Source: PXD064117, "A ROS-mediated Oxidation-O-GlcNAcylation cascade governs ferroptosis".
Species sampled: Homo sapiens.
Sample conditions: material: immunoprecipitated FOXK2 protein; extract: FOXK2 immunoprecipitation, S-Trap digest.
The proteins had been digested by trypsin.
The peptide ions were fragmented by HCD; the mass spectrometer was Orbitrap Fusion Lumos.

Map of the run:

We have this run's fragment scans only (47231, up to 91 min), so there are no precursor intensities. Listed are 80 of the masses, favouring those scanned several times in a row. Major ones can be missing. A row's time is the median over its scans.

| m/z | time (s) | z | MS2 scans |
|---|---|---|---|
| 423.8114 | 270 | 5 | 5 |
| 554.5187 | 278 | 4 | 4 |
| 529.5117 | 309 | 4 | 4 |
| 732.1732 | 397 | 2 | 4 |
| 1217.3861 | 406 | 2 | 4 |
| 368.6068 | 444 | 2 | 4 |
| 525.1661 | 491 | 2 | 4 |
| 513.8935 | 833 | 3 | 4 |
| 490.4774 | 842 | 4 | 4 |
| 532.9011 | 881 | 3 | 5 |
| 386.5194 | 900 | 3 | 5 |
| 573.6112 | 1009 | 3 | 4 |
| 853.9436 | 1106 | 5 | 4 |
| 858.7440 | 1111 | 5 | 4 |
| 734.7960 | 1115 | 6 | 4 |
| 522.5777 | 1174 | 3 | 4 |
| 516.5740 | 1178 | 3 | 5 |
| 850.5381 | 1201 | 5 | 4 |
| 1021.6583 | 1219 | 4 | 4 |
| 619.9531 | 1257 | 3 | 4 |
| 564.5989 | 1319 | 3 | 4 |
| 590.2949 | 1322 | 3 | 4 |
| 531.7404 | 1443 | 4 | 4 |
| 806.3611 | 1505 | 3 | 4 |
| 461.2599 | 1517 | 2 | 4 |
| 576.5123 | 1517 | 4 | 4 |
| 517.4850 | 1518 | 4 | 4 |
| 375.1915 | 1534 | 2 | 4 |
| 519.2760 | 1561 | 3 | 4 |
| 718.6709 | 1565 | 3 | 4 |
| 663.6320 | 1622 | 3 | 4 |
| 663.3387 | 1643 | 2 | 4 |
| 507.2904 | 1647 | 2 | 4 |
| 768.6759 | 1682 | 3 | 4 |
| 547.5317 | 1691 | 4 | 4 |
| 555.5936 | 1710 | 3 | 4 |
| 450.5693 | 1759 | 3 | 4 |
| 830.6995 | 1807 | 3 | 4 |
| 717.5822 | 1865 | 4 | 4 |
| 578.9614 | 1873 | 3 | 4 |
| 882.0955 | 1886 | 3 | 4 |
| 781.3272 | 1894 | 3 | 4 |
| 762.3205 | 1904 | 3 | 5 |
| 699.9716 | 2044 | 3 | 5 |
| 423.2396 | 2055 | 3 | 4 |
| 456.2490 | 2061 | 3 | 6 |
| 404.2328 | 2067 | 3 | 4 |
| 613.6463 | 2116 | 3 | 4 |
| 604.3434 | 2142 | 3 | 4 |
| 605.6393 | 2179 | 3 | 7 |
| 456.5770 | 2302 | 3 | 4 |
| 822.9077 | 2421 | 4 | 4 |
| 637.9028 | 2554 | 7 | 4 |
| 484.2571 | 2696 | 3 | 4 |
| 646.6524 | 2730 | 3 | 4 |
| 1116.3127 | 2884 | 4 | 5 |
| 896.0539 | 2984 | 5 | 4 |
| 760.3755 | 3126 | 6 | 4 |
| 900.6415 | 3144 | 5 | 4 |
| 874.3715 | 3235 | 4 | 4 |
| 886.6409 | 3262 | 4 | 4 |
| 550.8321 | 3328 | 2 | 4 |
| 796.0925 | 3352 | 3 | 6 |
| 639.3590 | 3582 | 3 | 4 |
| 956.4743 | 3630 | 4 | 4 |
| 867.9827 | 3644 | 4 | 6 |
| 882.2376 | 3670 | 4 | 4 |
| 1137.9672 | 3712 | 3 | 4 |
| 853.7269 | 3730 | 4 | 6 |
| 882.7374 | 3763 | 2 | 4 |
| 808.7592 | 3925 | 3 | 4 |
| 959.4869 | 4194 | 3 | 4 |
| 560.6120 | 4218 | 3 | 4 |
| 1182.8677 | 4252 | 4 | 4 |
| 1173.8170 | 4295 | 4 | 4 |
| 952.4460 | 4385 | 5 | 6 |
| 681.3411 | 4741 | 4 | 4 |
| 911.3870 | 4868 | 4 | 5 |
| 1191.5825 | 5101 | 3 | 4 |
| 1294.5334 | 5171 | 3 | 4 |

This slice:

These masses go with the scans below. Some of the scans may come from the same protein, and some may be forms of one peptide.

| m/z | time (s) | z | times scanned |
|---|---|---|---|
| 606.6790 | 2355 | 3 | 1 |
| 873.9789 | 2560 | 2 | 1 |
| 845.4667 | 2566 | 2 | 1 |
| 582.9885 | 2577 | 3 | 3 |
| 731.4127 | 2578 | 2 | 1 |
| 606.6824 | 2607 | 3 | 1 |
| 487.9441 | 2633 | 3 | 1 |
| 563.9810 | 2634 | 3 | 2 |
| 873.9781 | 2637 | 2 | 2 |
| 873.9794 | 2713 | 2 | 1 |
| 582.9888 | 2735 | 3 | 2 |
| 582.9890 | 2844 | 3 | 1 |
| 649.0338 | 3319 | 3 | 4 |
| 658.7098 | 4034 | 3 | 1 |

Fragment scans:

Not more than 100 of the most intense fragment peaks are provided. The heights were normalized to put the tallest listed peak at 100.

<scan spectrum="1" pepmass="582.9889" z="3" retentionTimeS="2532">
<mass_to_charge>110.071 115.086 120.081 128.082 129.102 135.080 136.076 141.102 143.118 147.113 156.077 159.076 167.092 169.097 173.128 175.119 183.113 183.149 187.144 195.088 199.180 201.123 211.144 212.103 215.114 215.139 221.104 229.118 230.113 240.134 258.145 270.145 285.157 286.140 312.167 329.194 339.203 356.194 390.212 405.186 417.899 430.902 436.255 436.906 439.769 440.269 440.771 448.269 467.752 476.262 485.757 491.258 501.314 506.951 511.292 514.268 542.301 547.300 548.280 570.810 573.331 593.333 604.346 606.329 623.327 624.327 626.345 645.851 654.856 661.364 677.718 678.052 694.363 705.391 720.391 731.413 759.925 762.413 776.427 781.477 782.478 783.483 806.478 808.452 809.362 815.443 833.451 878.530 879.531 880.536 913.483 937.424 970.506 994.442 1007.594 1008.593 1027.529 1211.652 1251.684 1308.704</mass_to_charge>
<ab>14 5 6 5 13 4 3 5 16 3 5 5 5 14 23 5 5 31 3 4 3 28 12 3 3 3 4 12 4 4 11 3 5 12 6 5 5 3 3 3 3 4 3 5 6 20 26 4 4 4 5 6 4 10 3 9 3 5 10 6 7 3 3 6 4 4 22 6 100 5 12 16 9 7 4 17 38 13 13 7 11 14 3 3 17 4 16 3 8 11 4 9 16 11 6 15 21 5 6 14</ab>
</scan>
Fragment annotation: none made
Interpretation: unknown

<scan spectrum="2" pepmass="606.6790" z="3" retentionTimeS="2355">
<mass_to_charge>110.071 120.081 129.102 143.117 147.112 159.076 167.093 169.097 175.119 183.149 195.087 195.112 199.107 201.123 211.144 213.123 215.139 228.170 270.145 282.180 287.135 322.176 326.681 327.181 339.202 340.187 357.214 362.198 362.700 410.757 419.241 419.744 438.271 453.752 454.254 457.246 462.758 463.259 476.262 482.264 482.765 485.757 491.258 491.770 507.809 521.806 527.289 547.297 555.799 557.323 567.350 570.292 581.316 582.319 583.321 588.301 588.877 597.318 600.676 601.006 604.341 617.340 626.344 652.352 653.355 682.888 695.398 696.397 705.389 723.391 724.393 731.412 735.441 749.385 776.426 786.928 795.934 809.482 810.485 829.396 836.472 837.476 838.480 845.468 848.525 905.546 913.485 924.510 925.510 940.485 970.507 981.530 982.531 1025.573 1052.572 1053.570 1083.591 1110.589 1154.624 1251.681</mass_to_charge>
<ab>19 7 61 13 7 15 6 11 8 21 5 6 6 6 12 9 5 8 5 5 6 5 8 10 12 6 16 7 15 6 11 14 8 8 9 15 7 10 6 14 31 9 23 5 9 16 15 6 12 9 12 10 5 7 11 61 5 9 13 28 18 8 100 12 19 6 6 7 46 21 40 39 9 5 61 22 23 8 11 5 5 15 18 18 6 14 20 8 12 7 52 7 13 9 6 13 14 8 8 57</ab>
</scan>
Fragment annotation:
  175.119 y1
  491.258 y5
  604.341 y6
  705.389 y7
  776.426 y8
  913.485 y9
  457.246 y9^2
  970.507 y10
  485.757 y10^2
  1083.591 y11
  1154.624 y12
  1251.681 y13
  626.344 y13^2
  682.888 y14^2
  731.412 y15^2
  795.934 y16^2
  845.468 y17^2
  228.170 b2
  357.214 b3
  567.350 b5
  735.441 b7
  848.525 b8
  905.546 b9
  521.806 b10^2
  557.323 b11^2
  617.340 y13-18^2
  786.928 y16-18^2
  211.144 b2-17
  339.202 b3-18
  340.187 b3-17
  1025.573 b10-17
  600.676 p-18^3
  601.006 p-17^3
  159.076 GT internal
  167.093 GH-28 internal
  169.097 PA internal
  195.087 GH internal
  215.139 TL internal
  282.180 IPA internal
  476.262 PAIGH internal
  547.297 PAIGHA internal
  110.071 immonium H
Interpretation: KVEPIPAIGHATLGTASR
Confidence: 99%
From: Forkhead box protein K2 (FOXK2, Q01167)

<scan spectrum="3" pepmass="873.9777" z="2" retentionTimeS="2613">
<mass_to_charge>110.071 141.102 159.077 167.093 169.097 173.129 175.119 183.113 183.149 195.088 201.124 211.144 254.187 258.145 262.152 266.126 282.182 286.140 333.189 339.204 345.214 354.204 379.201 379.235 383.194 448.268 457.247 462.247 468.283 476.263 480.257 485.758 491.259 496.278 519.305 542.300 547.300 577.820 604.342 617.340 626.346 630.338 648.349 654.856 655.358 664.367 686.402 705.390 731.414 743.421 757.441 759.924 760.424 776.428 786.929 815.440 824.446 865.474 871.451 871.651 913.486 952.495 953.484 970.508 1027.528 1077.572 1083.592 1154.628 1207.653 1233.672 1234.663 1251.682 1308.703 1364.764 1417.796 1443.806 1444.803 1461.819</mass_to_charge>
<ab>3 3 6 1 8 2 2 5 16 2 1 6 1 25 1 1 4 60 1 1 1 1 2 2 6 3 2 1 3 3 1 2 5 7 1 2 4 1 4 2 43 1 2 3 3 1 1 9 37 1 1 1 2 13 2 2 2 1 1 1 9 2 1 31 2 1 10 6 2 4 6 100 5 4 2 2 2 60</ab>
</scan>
Compared with scan 2, this peptide measures about 71.07 Da lighter. The peaks in common include scan 2's y9^2, y10, y10^2, y11, y12, y13, y13^2 and y15^2. Moved by the same mass: scan 2's b3 to 286.140 (b2 here), b5 to 496.278 (b4 here), b7 to 664.367 (b6 here).
Fragment annotation:
  175.119 y1
  262.152 y2
  333.189 y3
  491.259 y5
  604.342 y6
  705.390 y7
  776.428 y8
  913.486 y9
  457.247 y9^2
  970.508 y10
  485.758 y10^2
  1083.592 y11
  542.300 y11^2
  1154.628 y12
  577.820 y12^2
  1251.682 y13
  626.346 y13^2
  1364.764 y14
  1461.819 y15
  731.414 y15^2
  824.446 y16^2
  286.140 b2
  383.194 b3
  496.278 b4
  664.367 b6
  786.929 b16^2
  952.495 y10-18
  953.484 y10-17
  1233.672 y13-18
  1234.663 y13-17
  617.340 y13-18^2
  1443.806 y15-18
  1444.803 y15-17
  815.440 y16-18^2
  258.145 a2
  468.283 a4
  865.474 p-17^2
  141.102 PA-28 internal
  159.077 GT internal
  167.093 GH-28 internal
  169.097 PA internal
  183.149 PI-28 internal
  195.088 GH internal
  211.144 PI internal
  266.126 GHA internal
  282.182 IPA internal
  339.204 PAIG internal
  379.235 PIPA internal
  476.263 PAIGH internal
  547.300 PAIGHA internal
  110.071 immonium H
Interpretation: VE[+57.0215]PIPAIGHATLGTASR
Confidence: 75%
From: Forkhead box protein K2 (FOXK2, Q01167), if the peptide is right

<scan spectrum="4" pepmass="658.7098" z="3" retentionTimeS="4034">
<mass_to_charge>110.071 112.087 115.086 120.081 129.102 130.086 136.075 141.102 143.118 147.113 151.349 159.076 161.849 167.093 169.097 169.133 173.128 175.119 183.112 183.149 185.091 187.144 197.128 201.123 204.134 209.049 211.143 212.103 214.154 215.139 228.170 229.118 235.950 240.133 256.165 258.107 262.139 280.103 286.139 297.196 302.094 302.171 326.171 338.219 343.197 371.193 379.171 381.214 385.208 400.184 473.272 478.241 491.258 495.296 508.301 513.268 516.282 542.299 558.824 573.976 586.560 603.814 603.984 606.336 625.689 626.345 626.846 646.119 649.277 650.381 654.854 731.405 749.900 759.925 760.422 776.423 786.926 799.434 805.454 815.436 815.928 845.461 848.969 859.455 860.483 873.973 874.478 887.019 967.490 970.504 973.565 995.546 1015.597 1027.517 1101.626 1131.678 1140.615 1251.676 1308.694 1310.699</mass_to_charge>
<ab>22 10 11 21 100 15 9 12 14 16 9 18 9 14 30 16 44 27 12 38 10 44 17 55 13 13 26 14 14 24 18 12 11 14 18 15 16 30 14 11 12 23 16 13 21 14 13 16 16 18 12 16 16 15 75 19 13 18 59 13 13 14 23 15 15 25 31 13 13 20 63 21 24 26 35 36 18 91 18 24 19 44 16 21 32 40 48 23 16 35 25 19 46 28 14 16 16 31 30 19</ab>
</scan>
Compared with scan 2, this peptide measures about 156.09 Da heavier. Recurring here: that scan's y1, y5 and y8. Shifted by that mass, divided by the ion's charge: that scan's y16^2 to 873.973 (y17^2 here).
Fragment annotation:
  175.119 y1
  491.258 y5
  776.423 y8
  970.504 y9
  1027.517 y10
  1140.615 y11
  606.336 y12^2
  1308.694 y13
  654.854 y13^2
  759.925 y15^2
  873.973 y17^2
  625.689 y18^3
  228.170 b2
  815.436 y16-18^2
  815.928 y16-17^2
  211.143 b2-17
  626.846 b12-17^2
  326.171 VEP internal
  343.197 ATLG internal
  110.071 immonium H
  112.087 immonium R-17
  760.422 y15^2 M+1
  874.478 y17^2 M+1
Interpretation: VKVEPIPAIGH[+57.0215]ATLGTASR
Confidence: 80%
Competing matches: VKVE[+57.0215]PIPAIGHATLGTASR (confidence 5%)
The site of the modification is ambiguous.
From: Forkhead box protein K2 (FOXK2, Q01167)

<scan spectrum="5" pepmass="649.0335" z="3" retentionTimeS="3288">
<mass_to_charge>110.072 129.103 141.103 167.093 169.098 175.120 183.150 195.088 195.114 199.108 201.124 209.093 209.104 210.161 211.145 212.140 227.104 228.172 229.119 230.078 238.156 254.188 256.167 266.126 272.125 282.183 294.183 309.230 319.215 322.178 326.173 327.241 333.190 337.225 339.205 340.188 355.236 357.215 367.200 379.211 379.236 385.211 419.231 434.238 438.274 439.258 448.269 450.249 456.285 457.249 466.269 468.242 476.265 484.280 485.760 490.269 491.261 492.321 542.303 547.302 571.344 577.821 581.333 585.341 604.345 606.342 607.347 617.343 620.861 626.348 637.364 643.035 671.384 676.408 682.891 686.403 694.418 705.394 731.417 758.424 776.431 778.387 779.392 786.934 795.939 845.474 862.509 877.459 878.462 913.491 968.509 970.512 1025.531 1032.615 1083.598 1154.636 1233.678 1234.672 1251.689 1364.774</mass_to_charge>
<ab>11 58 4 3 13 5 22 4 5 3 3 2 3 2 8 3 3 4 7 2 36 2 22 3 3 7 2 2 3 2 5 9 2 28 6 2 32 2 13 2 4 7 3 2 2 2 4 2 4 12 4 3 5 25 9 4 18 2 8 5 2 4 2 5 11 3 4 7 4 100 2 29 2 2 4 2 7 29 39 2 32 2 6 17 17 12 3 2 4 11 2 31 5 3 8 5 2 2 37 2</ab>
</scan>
Against scan 2, the neutral mass is about 127.06 Da heavier. Recurring here: that scan's y11, y12, y13, y13^2, y14^2, y15^2, y16^2 and y17^2. Moved by the same mass: scan 2's b2 to 355.236 (b3 here), b3 to 484.280 (b4 here), b5 to 694.418 (b6 here), b7 to 862.509 (b8 here), b9 to 1032.615 (b10 here).
Fragment annotation:
  175.120 y1
  333.190 y3
  434.238 y4
  491.261 y5
  604.345 y6
  705.394 y7
  776.431 y8
  913.491 y9
  457.249 y9^2
  970.512 y10
  485.760 y10^2
  1083.598 y11
  542.303 y11^2
  1154.636 y12
  577.821 y12^2
  1251.689 y13
  626.348 y13^2
  1364.774 y14
  682.891 y14^2
  731.417 y15^2
  795.939 y16^2
  845.474 y17^2
  256.167 b2
  355.236 b3
  484.280 b4
  581.333 b5
  694.418 b6
  862.509 b8
  1032.615 b10
  585.341 b11^2
  620.861 b12^2
  671.384 b13^2
  758.424 y8-18
  1233.678 y13-18
  1234.672 y13-17
  617.343 y13-18^2
  786.934 y16-18^2
  238.156 b2-18
  337.225 b3-18
  466.269 b4-18
  676.408 b6-18
  228.172 a2
  327.241 a3
  456.285 a4
  643.035 p-18^3
  141.103 PA-28 internal
  167.093 GH-28 internal
  169.098 PA internal
  183.150 PI-28 internal
  195.088 GH internal
  199.108 EP-28 internal
  201.124 VE-28 internal
  209.093 EP-18 internal
  209.104 HA internal
  211.145 PI internal
  227.104 EP internal
  229.119 VE internal
  266.126 GHA internal
  282.183 IPA internal
  322.178 EPI-18 internal
  326.173 VEP internal
  339.205 PAIG internal
  340.188 EPI internal
  357.215 KVE internal
  379.211 AIGH internal
  379.236 PIPA internal
  439.258 VEPI internal
  476.265 PAIGH internal
  492.321 PIPAI internal
  547.302 PAIGHA internal
  110.072 immonium H
Interpretation: [+27.9949]-VKVEPIPAIGHATLGTASR
Confidence: 80%
From: Forkhead box protein K2 (FOXK2, Q01167), if the peptide is right

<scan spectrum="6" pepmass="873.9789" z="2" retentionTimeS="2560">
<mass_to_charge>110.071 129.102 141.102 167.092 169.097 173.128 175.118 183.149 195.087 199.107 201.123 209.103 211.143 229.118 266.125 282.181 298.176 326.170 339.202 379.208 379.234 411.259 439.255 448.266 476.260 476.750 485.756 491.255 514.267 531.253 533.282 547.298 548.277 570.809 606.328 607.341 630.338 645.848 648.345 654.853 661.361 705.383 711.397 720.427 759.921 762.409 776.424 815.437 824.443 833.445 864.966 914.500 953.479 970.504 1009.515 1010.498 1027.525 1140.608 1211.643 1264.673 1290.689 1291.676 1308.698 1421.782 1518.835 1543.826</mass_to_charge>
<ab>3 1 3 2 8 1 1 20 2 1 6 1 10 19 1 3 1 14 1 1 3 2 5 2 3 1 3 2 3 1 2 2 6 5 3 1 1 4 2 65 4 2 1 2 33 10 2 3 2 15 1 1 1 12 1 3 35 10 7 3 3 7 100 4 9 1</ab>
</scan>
Fragment annotation: none made
Interpretation: no peptide assigned

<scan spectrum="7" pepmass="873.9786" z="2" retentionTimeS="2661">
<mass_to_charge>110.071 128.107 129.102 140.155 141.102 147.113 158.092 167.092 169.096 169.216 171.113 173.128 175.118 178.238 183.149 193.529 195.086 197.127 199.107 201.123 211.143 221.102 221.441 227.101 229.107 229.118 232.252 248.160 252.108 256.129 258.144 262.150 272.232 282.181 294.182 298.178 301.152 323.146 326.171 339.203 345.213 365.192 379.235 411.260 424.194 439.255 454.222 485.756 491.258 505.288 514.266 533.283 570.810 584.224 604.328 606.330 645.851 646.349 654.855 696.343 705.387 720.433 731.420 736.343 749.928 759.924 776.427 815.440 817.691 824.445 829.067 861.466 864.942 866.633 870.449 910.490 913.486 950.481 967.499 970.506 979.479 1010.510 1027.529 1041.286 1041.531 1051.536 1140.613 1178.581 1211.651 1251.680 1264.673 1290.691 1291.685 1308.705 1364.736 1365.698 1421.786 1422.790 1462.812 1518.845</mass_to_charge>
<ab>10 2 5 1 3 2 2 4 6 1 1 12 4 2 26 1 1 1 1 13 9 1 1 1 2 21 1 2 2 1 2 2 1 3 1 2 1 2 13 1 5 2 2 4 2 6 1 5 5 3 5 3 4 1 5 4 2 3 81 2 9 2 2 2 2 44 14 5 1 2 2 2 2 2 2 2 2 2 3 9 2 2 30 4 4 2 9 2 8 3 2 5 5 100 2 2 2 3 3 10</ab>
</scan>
Relative to scan 2, this peptide measures about 71.07 Da lighter. Shared peaks include scan 2's y1, y5, y7 and y8.
Fragment annotation:
  175.118 y1
  262.150 y2
  491.258 y5
  705.387 y7
  776.427 y8
  970.506 y9
  485.756 y9^2
  1027.529 y10
  514.266 y10^2
  1140.613 y11
  570.810 y11^2
  1211.651 y12
  606.330 y12^2
  1308.705 y13
  654.855 y13^2
  1421.786 y14
  1518.845 y15
  759.924 y15^2
  824.445 y16^2
  229.118 b2
  326.171 b3
  439.255 b4
  720.433 b7
  158.092 y1-17
  1010.510 y10-17
  1290.691 y13-18
  1291.685 y13-17
  645.851 y13-18^2
  815.440 y16-18^2
  201.123 a2
  298.178 a3
  411.260 a4
  141.102 PA-28 internal
  169.096 PA internal
  171.113 IG internal
  183.149 PI-28 internal
  199.107 EP-28 internal
  211.143 PI internal
  227.101 EP internal
  252.108 GH[+57.0215] internal
  282.181 IPA internal
  323.146 GH[+57.0215]A internal
  339.203 PAIG internal
  365.192 IGH[+57.0215] internal
  379.235 PIPA internal
  424.194 GH[+57.0215]AT internal
  533.283 PAIGH[+57.0215] internal
  110.071 immonium H
  646.349 y13-18^2 M+1
  1422.790 y14 M+1
Interpretation: VEPIPAIGH[+57.0215]ATLGTASR
Confidence: 90%
From: Forkhead box protein K2 (FOXK2, Q01167)

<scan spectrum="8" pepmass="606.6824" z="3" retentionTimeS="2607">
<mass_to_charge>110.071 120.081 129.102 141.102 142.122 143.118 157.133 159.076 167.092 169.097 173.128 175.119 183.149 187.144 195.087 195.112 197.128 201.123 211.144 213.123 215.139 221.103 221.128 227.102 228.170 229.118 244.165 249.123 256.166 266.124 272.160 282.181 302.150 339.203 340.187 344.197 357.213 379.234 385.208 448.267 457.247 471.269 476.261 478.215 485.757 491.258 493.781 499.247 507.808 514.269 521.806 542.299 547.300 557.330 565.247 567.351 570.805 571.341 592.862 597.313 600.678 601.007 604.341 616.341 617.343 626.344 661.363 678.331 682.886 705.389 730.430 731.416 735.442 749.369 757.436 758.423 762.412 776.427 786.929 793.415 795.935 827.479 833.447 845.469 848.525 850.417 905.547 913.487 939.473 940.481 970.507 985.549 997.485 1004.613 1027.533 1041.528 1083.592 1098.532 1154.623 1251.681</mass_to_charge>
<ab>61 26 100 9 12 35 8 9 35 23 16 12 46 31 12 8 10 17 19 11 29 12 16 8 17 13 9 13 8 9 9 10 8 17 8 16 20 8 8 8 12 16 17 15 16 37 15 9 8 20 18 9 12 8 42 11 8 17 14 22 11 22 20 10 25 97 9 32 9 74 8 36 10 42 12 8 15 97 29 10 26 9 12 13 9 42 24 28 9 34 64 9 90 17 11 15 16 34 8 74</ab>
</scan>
Same precursor as scan 2, but 4 min later. The peaks in common include scan 2's y11, y12, y13, y13^2, y14^2, y15^2, y16^2 and y17^2.
Fragment annotation:
  175.119 y1
  491.258 y5
  604.341 y6
  705.389 y7
  776.427 y8
  913.487 y9
  457.247 y9^2
  970.507 y10
  485.757 y10^2
  1083.592 y11
  542.299 y11^2
  1154.623 y12
  1251.681 y13
  626.344 y13^2
  682.886 y14^2
  731.416 y15^2
  795.935 y16^2
  845.469 y17^2
  228.170 b2
  357.213 b3
  567.351 b5
  735.442 b7
  848.525 b8
  905.547 b9
  521.806 b10^2
  557.330 b11^2
  344.197 y7-18^2
  758.423 y8-18
  617.343 y13-18^2
  786.929 y16-18^2
  211.144 b2-17
  339.203 b3-18
  340.187 b3-17
  600.678 p-18^3
  601.007 p-17^3
  141.102 PA-28 internal
  159.076 GT internal
  167.092 GH-28 internal
  169.097 PA internal
  187.144 TL-28 internal
  195.087 GH internal
  197.128 TL-18 internal
  201.123 VE-28 internal
  215.139 TL internal
  227.102 EP internal
  229.118 VE internal
  266.124 GHA internal
  272.160 TLG internal
  282.181 IPA internal
  379.234 PIPA internal
  476.261 PAIGH internal
  547.300 PAIGHA internal
  110.071 immonium H
Interpretation: KVEPIPAIGHATLGTASR
Confidence: 99%
From: Forkhead box protein K2 (FOXK2, Q01167)

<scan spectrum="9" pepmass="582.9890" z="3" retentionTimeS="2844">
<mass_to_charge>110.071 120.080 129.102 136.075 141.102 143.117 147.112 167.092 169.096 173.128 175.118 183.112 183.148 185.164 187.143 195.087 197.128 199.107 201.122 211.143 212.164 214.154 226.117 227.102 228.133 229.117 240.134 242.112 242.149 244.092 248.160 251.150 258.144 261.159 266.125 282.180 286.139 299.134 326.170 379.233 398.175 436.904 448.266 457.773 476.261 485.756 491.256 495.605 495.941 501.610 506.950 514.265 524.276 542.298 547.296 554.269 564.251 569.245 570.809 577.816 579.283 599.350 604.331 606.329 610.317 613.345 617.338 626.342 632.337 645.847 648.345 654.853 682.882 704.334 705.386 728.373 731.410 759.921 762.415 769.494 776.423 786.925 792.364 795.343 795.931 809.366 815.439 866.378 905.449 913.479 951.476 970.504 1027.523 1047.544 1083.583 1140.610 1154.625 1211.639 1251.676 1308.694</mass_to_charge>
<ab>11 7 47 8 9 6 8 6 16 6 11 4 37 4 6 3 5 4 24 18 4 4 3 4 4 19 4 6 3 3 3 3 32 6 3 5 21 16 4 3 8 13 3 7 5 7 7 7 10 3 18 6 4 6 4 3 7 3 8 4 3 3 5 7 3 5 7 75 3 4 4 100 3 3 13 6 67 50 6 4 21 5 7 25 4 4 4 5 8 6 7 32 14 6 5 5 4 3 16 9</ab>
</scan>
Fragment annotation:
  175.118 y1
  491.256 y5
  705.386 y7
  776.423 y8
  970.504 y9
  485.756 y9^2
  1027.523 y10
  514.265 y10^2
  1140.610 y11
  570.809 y11^2
  1211.639 y12
  606.329 y12^2
  1308.694 y13
  654.853 y13^2
  759.921 y15^2
  506.950 y15^3
  229.117 b2
  326.170 b3
  786.925 b16^2
  645.847 y13-18^2
  815.439 y16-18^2
  201.122 a2
  242.149 AIG internal
  282.180 IPA internal
  379.233 PIPA internal
  110.071 immonium H
Interpretation: VEPIPAIGH[+57.0215]ATLGTASR
Confidence: 45%
Competing matches: [+57.0215]-VEPIPAIGHATLGTASR (confidence 15%); VE[+57.0215]PIPAIGHATLGTASR (confidence 10%)
The site of the modification is ambiguous.
From: Forkhead box protein K2 (FOXK2, Q01167), if the peptide is right

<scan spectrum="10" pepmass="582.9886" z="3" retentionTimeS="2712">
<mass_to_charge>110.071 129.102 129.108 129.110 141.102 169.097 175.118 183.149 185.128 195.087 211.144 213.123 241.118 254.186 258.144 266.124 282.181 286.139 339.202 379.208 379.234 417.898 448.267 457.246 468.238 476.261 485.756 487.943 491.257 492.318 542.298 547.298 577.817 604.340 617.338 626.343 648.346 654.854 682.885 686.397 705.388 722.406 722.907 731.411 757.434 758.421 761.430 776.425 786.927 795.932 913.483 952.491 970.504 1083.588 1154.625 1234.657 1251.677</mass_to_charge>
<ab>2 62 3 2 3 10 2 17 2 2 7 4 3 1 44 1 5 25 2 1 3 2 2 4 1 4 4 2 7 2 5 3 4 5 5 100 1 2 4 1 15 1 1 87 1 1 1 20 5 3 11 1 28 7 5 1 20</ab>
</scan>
The same neutral mass as scan 7, at another charge. A modification may sit on another residue here, which would move the fragments between the two sites. Shared peaks include scan 7's y1, y5, y7 and y8.
Fragment annotation:
  175.118 y1
  491.257 y5
  604.340 y6
  705.388 y7
  776.425 y8
  913.483 y9
  457.246 y9^2
  970.504 y10
  485.756 y10^2
  1083.588 y11
  542.298 y11^2
  1154.625 y12
  577.817 y12^2
  1251.677 y13
  626.343 y13^2
  682.885 y14^2
  731.411 y15^2
  487.943 y15^3
  795.932 y16^2
  286.139 b2
  786.927 b16^2
  758.421 y8-18
  952.491 y10-18
  1234.657 y13-17
  617.338 y13-18^2
  722.406 y15-18^2
  129.102 a1
  258.144 a2
  141.102 PA-28 internal
  169.097 PA internal
  183.149 PI-28 internal
  185.128 AI internal
  195.087 GH internal
  211.144 PI internal
  266.124 GHA internal
  282.181 IPA internal
  339.202 PAIG internal
  379.208 AIGH internal
  379.234 PIPA internal
  476.261 PAIGH internal
  492.318 PIPAI internal
  547.298 PAIGHA internal
  110.071 immonium H
  722.907 y15-18^2 M+1
Interpretation: [+57.0215]-VEPIPAIGHATLGTASR
Confidence: 55%
Competing matches: VE[+57.0215]PIPAIGHATLGTASR (confidence 25%)
The site of the modification is ambiguous.
From: Forkhead box protein K2 (FOXK2, Q01167)

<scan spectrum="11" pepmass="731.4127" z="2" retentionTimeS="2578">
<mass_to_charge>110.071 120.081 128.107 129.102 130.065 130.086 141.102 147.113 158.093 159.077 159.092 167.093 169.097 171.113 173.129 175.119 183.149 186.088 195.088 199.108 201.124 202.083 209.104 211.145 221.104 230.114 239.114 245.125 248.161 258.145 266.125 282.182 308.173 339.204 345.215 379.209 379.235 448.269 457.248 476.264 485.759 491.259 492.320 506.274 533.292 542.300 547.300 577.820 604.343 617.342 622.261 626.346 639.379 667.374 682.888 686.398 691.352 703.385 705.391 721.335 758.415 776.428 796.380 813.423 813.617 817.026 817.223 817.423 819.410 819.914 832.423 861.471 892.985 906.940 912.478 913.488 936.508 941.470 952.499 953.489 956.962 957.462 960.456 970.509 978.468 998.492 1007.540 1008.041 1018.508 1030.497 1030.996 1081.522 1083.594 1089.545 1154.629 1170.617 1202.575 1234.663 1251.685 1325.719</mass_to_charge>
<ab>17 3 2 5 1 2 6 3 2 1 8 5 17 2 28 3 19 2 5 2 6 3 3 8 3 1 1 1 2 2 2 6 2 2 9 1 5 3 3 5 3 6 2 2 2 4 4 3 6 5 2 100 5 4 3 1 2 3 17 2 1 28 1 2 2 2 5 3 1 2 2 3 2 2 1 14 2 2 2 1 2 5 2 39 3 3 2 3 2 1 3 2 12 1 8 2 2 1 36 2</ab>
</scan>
Relative to scan 7, this peptide measures about 285.13 Da lighter. The peaks in common include that scan's y1, y5, y7 and y8.
Fragment annotation:
  175.119 y1
  491.259 y5
  604.343 y6
  705.391 y7
  776.428 y8
  913.488 y9
  457.248 y9^2
  970.509 y10
  485.759 y10^2
  1083.594 y11
  542.300 y11^2
  1154.629 y12
  577.820 y12^2
  1251.685 y13
  626.346 y13^2
  682.888 y14^2
  211.145 b2
  379.235 b4
  492.320 b5
  686.398 b7
  158.093 y1-17
  245.125 y2-17
  758.415 y8-18
  952.499 y10-18
  953.489 y10-17
  533.292 y11-18^2
  1234.663 y13-17
  617.342 y13-18^2
  183.149 a2
  141.102 PA-28 internal
  159.077 GT internal
  167.093 GH-28 internal
  169.097 PA internal
  171.113 IG internal
  195.088 GH internal
  209.104 HA internal
  230.114 GTA internal
  266.125 GHA internal
  282.182 IPA internal
  308.173 IGH internal
  339.204 PAIG internal
  379.209 AIGH internal
  476.264 PAIGH internal
  547.300 PAIGHA internal
  110.071 immonium H
Interpretation: PIPAIGHATLGTASR
Confidence: 99%
From: Forkhead box protein K2 (FOXK2, Q01167)

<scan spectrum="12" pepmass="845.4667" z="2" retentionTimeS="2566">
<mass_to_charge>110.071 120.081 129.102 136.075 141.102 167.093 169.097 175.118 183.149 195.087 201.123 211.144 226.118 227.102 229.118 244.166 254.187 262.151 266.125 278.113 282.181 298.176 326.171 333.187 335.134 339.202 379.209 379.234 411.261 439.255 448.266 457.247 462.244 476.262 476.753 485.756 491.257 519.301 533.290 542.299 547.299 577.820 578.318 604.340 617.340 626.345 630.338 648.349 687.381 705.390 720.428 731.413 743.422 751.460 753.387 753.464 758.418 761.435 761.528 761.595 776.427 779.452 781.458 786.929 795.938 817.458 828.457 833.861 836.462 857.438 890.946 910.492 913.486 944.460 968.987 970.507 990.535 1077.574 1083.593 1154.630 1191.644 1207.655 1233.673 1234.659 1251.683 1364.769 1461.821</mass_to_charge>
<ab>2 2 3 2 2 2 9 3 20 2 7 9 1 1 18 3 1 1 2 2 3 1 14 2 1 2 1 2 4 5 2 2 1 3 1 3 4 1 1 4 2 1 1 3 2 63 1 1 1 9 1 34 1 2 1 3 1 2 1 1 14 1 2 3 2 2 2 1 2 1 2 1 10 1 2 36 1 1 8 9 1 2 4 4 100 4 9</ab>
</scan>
Relative to scan 7, this peptide measures about 57.02 Da lighter. Recurring here: scan 7's b3, b4, b7, y1, y2, y5, y7 and y8. Moved by the same mass, divided by the ion's charge: that scan's y9 to 913.486, y9^2 to 457.247, y10 to 970.507, y10^2 to 485.756, y11 to 1083.593.
Fragment annotation:
  175.118 y1
  262.151 y2
  333.187 y3
  491.257 y5
  604.340 y6
  705.390 y7
  776.427 y8
  913.486 y9
  457.247 y9^2
  970.507 y10
  485.756 y10^2
  1083.593 y11
  542.299 y11^2
  1154.630 y12
  577.820 y12^2
  1251.683 y13
  626.345 y13^2
  1364.769 y14
  1461.821 y15
  731.413 y15^2
  795.938 y16^2
  229.118 b2
  326.171 b3
  439.255 b4
  720.428 b7
  758.418 b16^2
  687.381 y7-18
  476.753 y10-18^2
  533.290 y11-18^2
  1233.673 y13-18
  1234.659 y13-17
  617.340 y13-18^2
  786.929 y16-18^2
  201.123 a2
  298.176 a3
  411.261 a4
  836.462 p-18^2
  141.102 PA-28 internal
  167.093 GH-28 internal
  169.097 PA internal
  183.149 PI-28 internal
  195.087 GH internal
  211.144 PI internal
  227.102 EP internal
  266.125 GHA internal
  282.181 IPA internal
  339.202 PAIG internal
  379.209 AIGH internal
  379.234 PIPA internal
  476.262 PAIGH internal
  547.299 PAIGHA internal
  110.071 immonium H
  578.318 y12^2 M+1
Interpretation: VEPIPAIGHATLGTASR
Confidence: 99%
From: Forkhead box protein K2 (FOXK2, Q01167)

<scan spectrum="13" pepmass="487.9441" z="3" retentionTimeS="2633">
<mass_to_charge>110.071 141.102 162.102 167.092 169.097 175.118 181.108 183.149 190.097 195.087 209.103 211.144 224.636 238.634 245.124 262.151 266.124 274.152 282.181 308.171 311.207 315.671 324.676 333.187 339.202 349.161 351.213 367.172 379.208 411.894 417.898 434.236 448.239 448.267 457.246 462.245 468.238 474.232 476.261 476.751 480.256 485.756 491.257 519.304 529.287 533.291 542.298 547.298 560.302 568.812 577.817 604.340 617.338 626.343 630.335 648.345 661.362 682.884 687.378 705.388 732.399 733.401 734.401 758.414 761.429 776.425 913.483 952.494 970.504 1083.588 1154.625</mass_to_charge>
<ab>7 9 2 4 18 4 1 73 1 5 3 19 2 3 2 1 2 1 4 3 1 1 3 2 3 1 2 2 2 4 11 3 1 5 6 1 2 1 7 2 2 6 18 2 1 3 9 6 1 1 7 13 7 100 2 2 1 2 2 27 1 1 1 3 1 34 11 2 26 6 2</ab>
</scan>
Same neutral mass as scan 11, in a different charge state. Shared peaks include scan 11's y10, y10^2, y11, y11^2, y12, y12^2, y13^2 and y14^2.
Fragment annotation:
  175.118 y1
  262.151 y2
  333.187 y3
  434.236 y4
  491.257 y5
  604.340 y6
  705.388 y7
  776.425 y8
  913.483 y9
  457.246 y9^2
  970.504 y10
  485.756 y10^2
  1083.588 y11
  542.298 y11^2
  1154.625 y12
  577.817 y12^2
  626.343 y13^2
  417.898 y13^3
  682.884 y14^2
  211.144 b2
  245.124 y2-17
  474.232 y5-17
  687.378 y7-18
  758.414 y8-18
  448.239 y9-18^2
  952.494 y10-18
  476.751 y10-18^2
  533.291 y11-18^2
  568.812 y12-18^2
  617.338 y13-18^2
  183.149 a2
  141.102 PA-28 internal
  167.092 GH-28 internal
  169.097 PA internal
  181.108 HA-28 internal
  195.087 GH internal
  209.103 HA internal
  266.124 GHA internal
  282.181 IPA internal
  308.171 IGH internal
  339.202 PAIG internal
  367.172 GHAT internal
  379.208 AIGH internal
  476.261 PAIGH internal
  547.298 PAIGHA internal
  110.071 immonium H
Interpretation: PIPAIGHATLGTASR
Confidence: 99%
From: Forkhead box protein K2 (FOXK2, Q01167)

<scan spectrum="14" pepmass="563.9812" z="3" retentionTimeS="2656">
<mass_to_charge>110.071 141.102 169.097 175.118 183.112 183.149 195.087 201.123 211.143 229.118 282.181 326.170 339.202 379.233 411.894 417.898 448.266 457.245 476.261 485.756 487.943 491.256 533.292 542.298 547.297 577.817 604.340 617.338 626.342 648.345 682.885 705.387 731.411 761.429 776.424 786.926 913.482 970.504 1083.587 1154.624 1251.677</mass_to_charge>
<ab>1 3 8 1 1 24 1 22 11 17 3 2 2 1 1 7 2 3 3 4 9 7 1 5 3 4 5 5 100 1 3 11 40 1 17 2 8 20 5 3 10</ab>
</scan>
Same neutral mass as scan 12, at another charge, but 2 min later. The peaks in common include that scan's y10^2, y11, y11^2, y12, y12^2, y13, y13^2 and y15^2.
Fragment annotation:
  175.118 y1
  491.256 y5
  604.340 y6
  705.387 y7
  776.424 y8
  913.482 y9
  457.245 y9^2
  970.504 y10
  485.756 y10^2
  1083.587 y11
  542.298 y11^2
  1154.624 y12
  577.817 y12^2
  1251.677 y13
  626.342 y13^2
  682.885 y14^2
  731.411 y15^2
  487.943 y15^3
  229.118 b2
  326.170 b3
  533.292 y11-18^2
  617.338 y13-18^2
  786.926 y16-18^2
  201.123 a2
  141.102 PA-28 internal
  169.097 PA internal
  183.149 PI-28 internal
  195.087 GH internal
  211.143 PI internal
  282.181 IPA internal
  339.202 PAIG internal
  379.233 PIPA internal
  476.261 PAIGH internal
  547.297 PAIGHA internal
  110.071 immonium H
Interpretation: VEPIPAIGHATLGTASR
Confidence: 99%
From: Forkhead box protein K2 (FOXK2, Q01167)

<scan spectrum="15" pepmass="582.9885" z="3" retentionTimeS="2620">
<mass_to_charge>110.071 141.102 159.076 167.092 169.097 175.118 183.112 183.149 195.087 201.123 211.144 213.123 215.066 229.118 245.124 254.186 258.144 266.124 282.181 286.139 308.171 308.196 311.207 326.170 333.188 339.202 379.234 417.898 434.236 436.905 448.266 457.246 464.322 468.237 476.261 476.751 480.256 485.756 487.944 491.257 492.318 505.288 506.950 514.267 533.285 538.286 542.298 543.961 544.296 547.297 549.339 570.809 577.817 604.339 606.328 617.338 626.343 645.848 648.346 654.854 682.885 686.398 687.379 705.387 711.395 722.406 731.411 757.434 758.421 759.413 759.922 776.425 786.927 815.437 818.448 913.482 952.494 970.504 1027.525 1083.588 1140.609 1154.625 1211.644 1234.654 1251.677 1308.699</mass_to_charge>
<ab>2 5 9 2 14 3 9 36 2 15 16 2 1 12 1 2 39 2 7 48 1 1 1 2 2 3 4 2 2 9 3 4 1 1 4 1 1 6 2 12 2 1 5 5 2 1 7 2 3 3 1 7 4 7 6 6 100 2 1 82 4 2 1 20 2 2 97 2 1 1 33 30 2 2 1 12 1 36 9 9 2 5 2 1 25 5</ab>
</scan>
Same neutral mass as scan 7, in a different charge state. A modification may sit on another residue here, which would move the fragments between the two sites. The peaks in common include scan 7's y1, y5, y7 and y8.
Fragment annotation:
  175.118 y1
  333.188 y3
  434.236 y4
  491.257 y5
  604.339 y6
  705.387 y7
  776.425 y8
  913.482 y9
  457.246 y9^2
  970.504 y10
  485.756 y10^2
  1083.588 y11
  542.298 y11^2
  1154.625 y12
  577.817 y12^2
  1251.677 y13
  626.343 y13^2
  682.885 y14^2
  731.411 y15^2
  487.944 y15^3
  286.139 b2
  786.927 b16^2
  245.124 y2-17
  687.379 y7-18
  758.421 y8-18
  952.494 y10-18
  476.751 y10-18^2
  1234.654 y13-17
  617.338 y13-18^2
  722.406 y15-18^2
  815.437 y16-18^2
  258.144 a2
  141.102 PA-28 internal
  159.076 GT internal
  167.092 GH-28 internal
  169.097 PA internal
  183.149 PI-28 internal
  195.087 GH internal
  211.144 PI internal
  266.124 GHA internal
  282.181 IPA internal
  308.171 IGH internal
  308.196 PIP internal
  339.202 PAIG internal
  379.234 PIPA internal
  476.261 PAIGH internal
  492.318 PIPAI internal
  547.297 PAIGHA internal
  549.339 PIPAIG internal
  110.071 immonium H
Interpretation: VE[+57.0215]PIPAIGHATLGTASR
Confidence: 55%
Competing matches: [+57.0215]-VEPIPAIGHATLGTASR (confidence 15%)
The site of the modification is ambiguous.
From: Forkhead box protein K2 (FOXK2, Q01167), if the peptide is right

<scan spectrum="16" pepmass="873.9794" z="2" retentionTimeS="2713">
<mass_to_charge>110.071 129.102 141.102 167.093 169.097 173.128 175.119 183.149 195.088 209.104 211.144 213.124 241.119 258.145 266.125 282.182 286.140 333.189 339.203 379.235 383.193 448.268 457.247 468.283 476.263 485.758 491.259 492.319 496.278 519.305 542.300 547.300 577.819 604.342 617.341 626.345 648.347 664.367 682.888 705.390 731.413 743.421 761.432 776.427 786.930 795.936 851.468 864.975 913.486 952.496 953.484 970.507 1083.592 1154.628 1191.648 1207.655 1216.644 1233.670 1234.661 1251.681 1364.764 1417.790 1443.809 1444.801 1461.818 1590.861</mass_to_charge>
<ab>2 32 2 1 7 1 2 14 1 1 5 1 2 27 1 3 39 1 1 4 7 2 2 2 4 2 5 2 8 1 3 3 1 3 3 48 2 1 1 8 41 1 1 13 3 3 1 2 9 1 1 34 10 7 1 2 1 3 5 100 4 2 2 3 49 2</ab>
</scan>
The same precursor as scan 7. A modification may sit on another residue here, which would move the fragments between the two sites. Shared peaks include that scan's y1, y5, y7 and y8.
Fragment annotation:
  175.119 y1
  333.189 y3
  491.259 y5
  604.342 y6
  705.390 y7
  776.427 y8
  913.486 y9
  457.247 y9^2
  970.507 y10
  485.758 y10^2
  1083.592 y11
  542.300 y11^2
  1154.628 y12
  577.819 y12^2
  1251.681 y13
  626.345 y13^2
  1364.764 y14
  682.888 y14^2
  1461.818 y15
  731.413 y15^2
  1590.861 y16
  795.936 y16^2
  286.140 b2
  383.193 b3
  496.278 b4
  664.367 b6
  786.930 b16^2
  952.496 y10-18
  953.484 y10-17
  1233.670 y13-18
  1234.661 y13-17
  617.341 y13-18^2
  1443.809 y15-18
  1444.801 y15-17
  129.102 a1
  258.145 a2
  468.283 a4
  864.975 p-18^2
  141.102 PA-28 internal
  167.093 GH-28 internal
  169.097 PA internal
  183.149 PI-28 internal
  195.088 GH internal
  209.104 HA internal
  211.144 PI internal
  266.125 GHA internal
  282.182 IPA internal
  339.203 PAIG internal
  379.235 PIPA internal
  476.263 PAIGH internal
  492.319 PIPAI internal
  547.300 PAIGHA internal
  110.071 immonium H
Interpretation: [+57.0215]-VEPIPAIGHATLGTASR
Confidence: 85%
From: Forkhead box protein K2 (FOXK2, Q01167)

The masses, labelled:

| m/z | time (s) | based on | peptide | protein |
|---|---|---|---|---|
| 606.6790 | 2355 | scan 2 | KVEPIPAIGHATLGTASR | FOXK2 |
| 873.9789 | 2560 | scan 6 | unassigned | - |
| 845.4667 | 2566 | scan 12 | VEPIPAIGHATLGTASR | FOXK2 |
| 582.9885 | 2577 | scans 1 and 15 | VE[+57.0215]PIPAIGHATLGTASR (uncertain) | FOXK2, if the peptide is right |
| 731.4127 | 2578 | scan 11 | PIPAIGHATLGTASR | FOXK2 |
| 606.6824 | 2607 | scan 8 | KVEPIPAIGHATLGTASR | FOXK2 |
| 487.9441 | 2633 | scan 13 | PIPAIGHATLGTASR | FOXK2 |
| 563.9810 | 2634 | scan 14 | VEPIPAIGHATLGTASR | FOXK2 |
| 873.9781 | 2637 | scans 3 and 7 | VEPIPAIGH[+57.0215]ATLGTASR | FOXK2 |
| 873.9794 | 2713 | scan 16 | [+57.0215]-VEPIPAIGHATLGTASR | FOXK2 |
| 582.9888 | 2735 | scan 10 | [+57.0215]-VEPIPAIGHATLGTASR (site uncertain) | FOXK2 |
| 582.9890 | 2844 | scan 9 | VEPIPAIGH[+57.0215]ATLGTASR (only a guess) | FOXK2, if the peptide is right |
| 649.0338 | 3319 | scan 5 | [+27.9949]-VKVEPIPAIGHATLGTASR (uncertain) | FOXK2, if the peptide is right |
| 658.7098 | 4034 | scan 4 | VKVEPIPAIGH[+57.0215]ATLGTASR (site uncertain) | FOXK2 |

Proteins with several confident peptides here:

- Scans 2, 4, 7, 8, 10, 11, 12, 13, 14 and 16: 4 peptides of Forkhead box protein K2 (FOXK2, Q01167). These scans cover residues 526-544 of its 660 residues. Scans 3, 5, 9 and 15 may belong here too.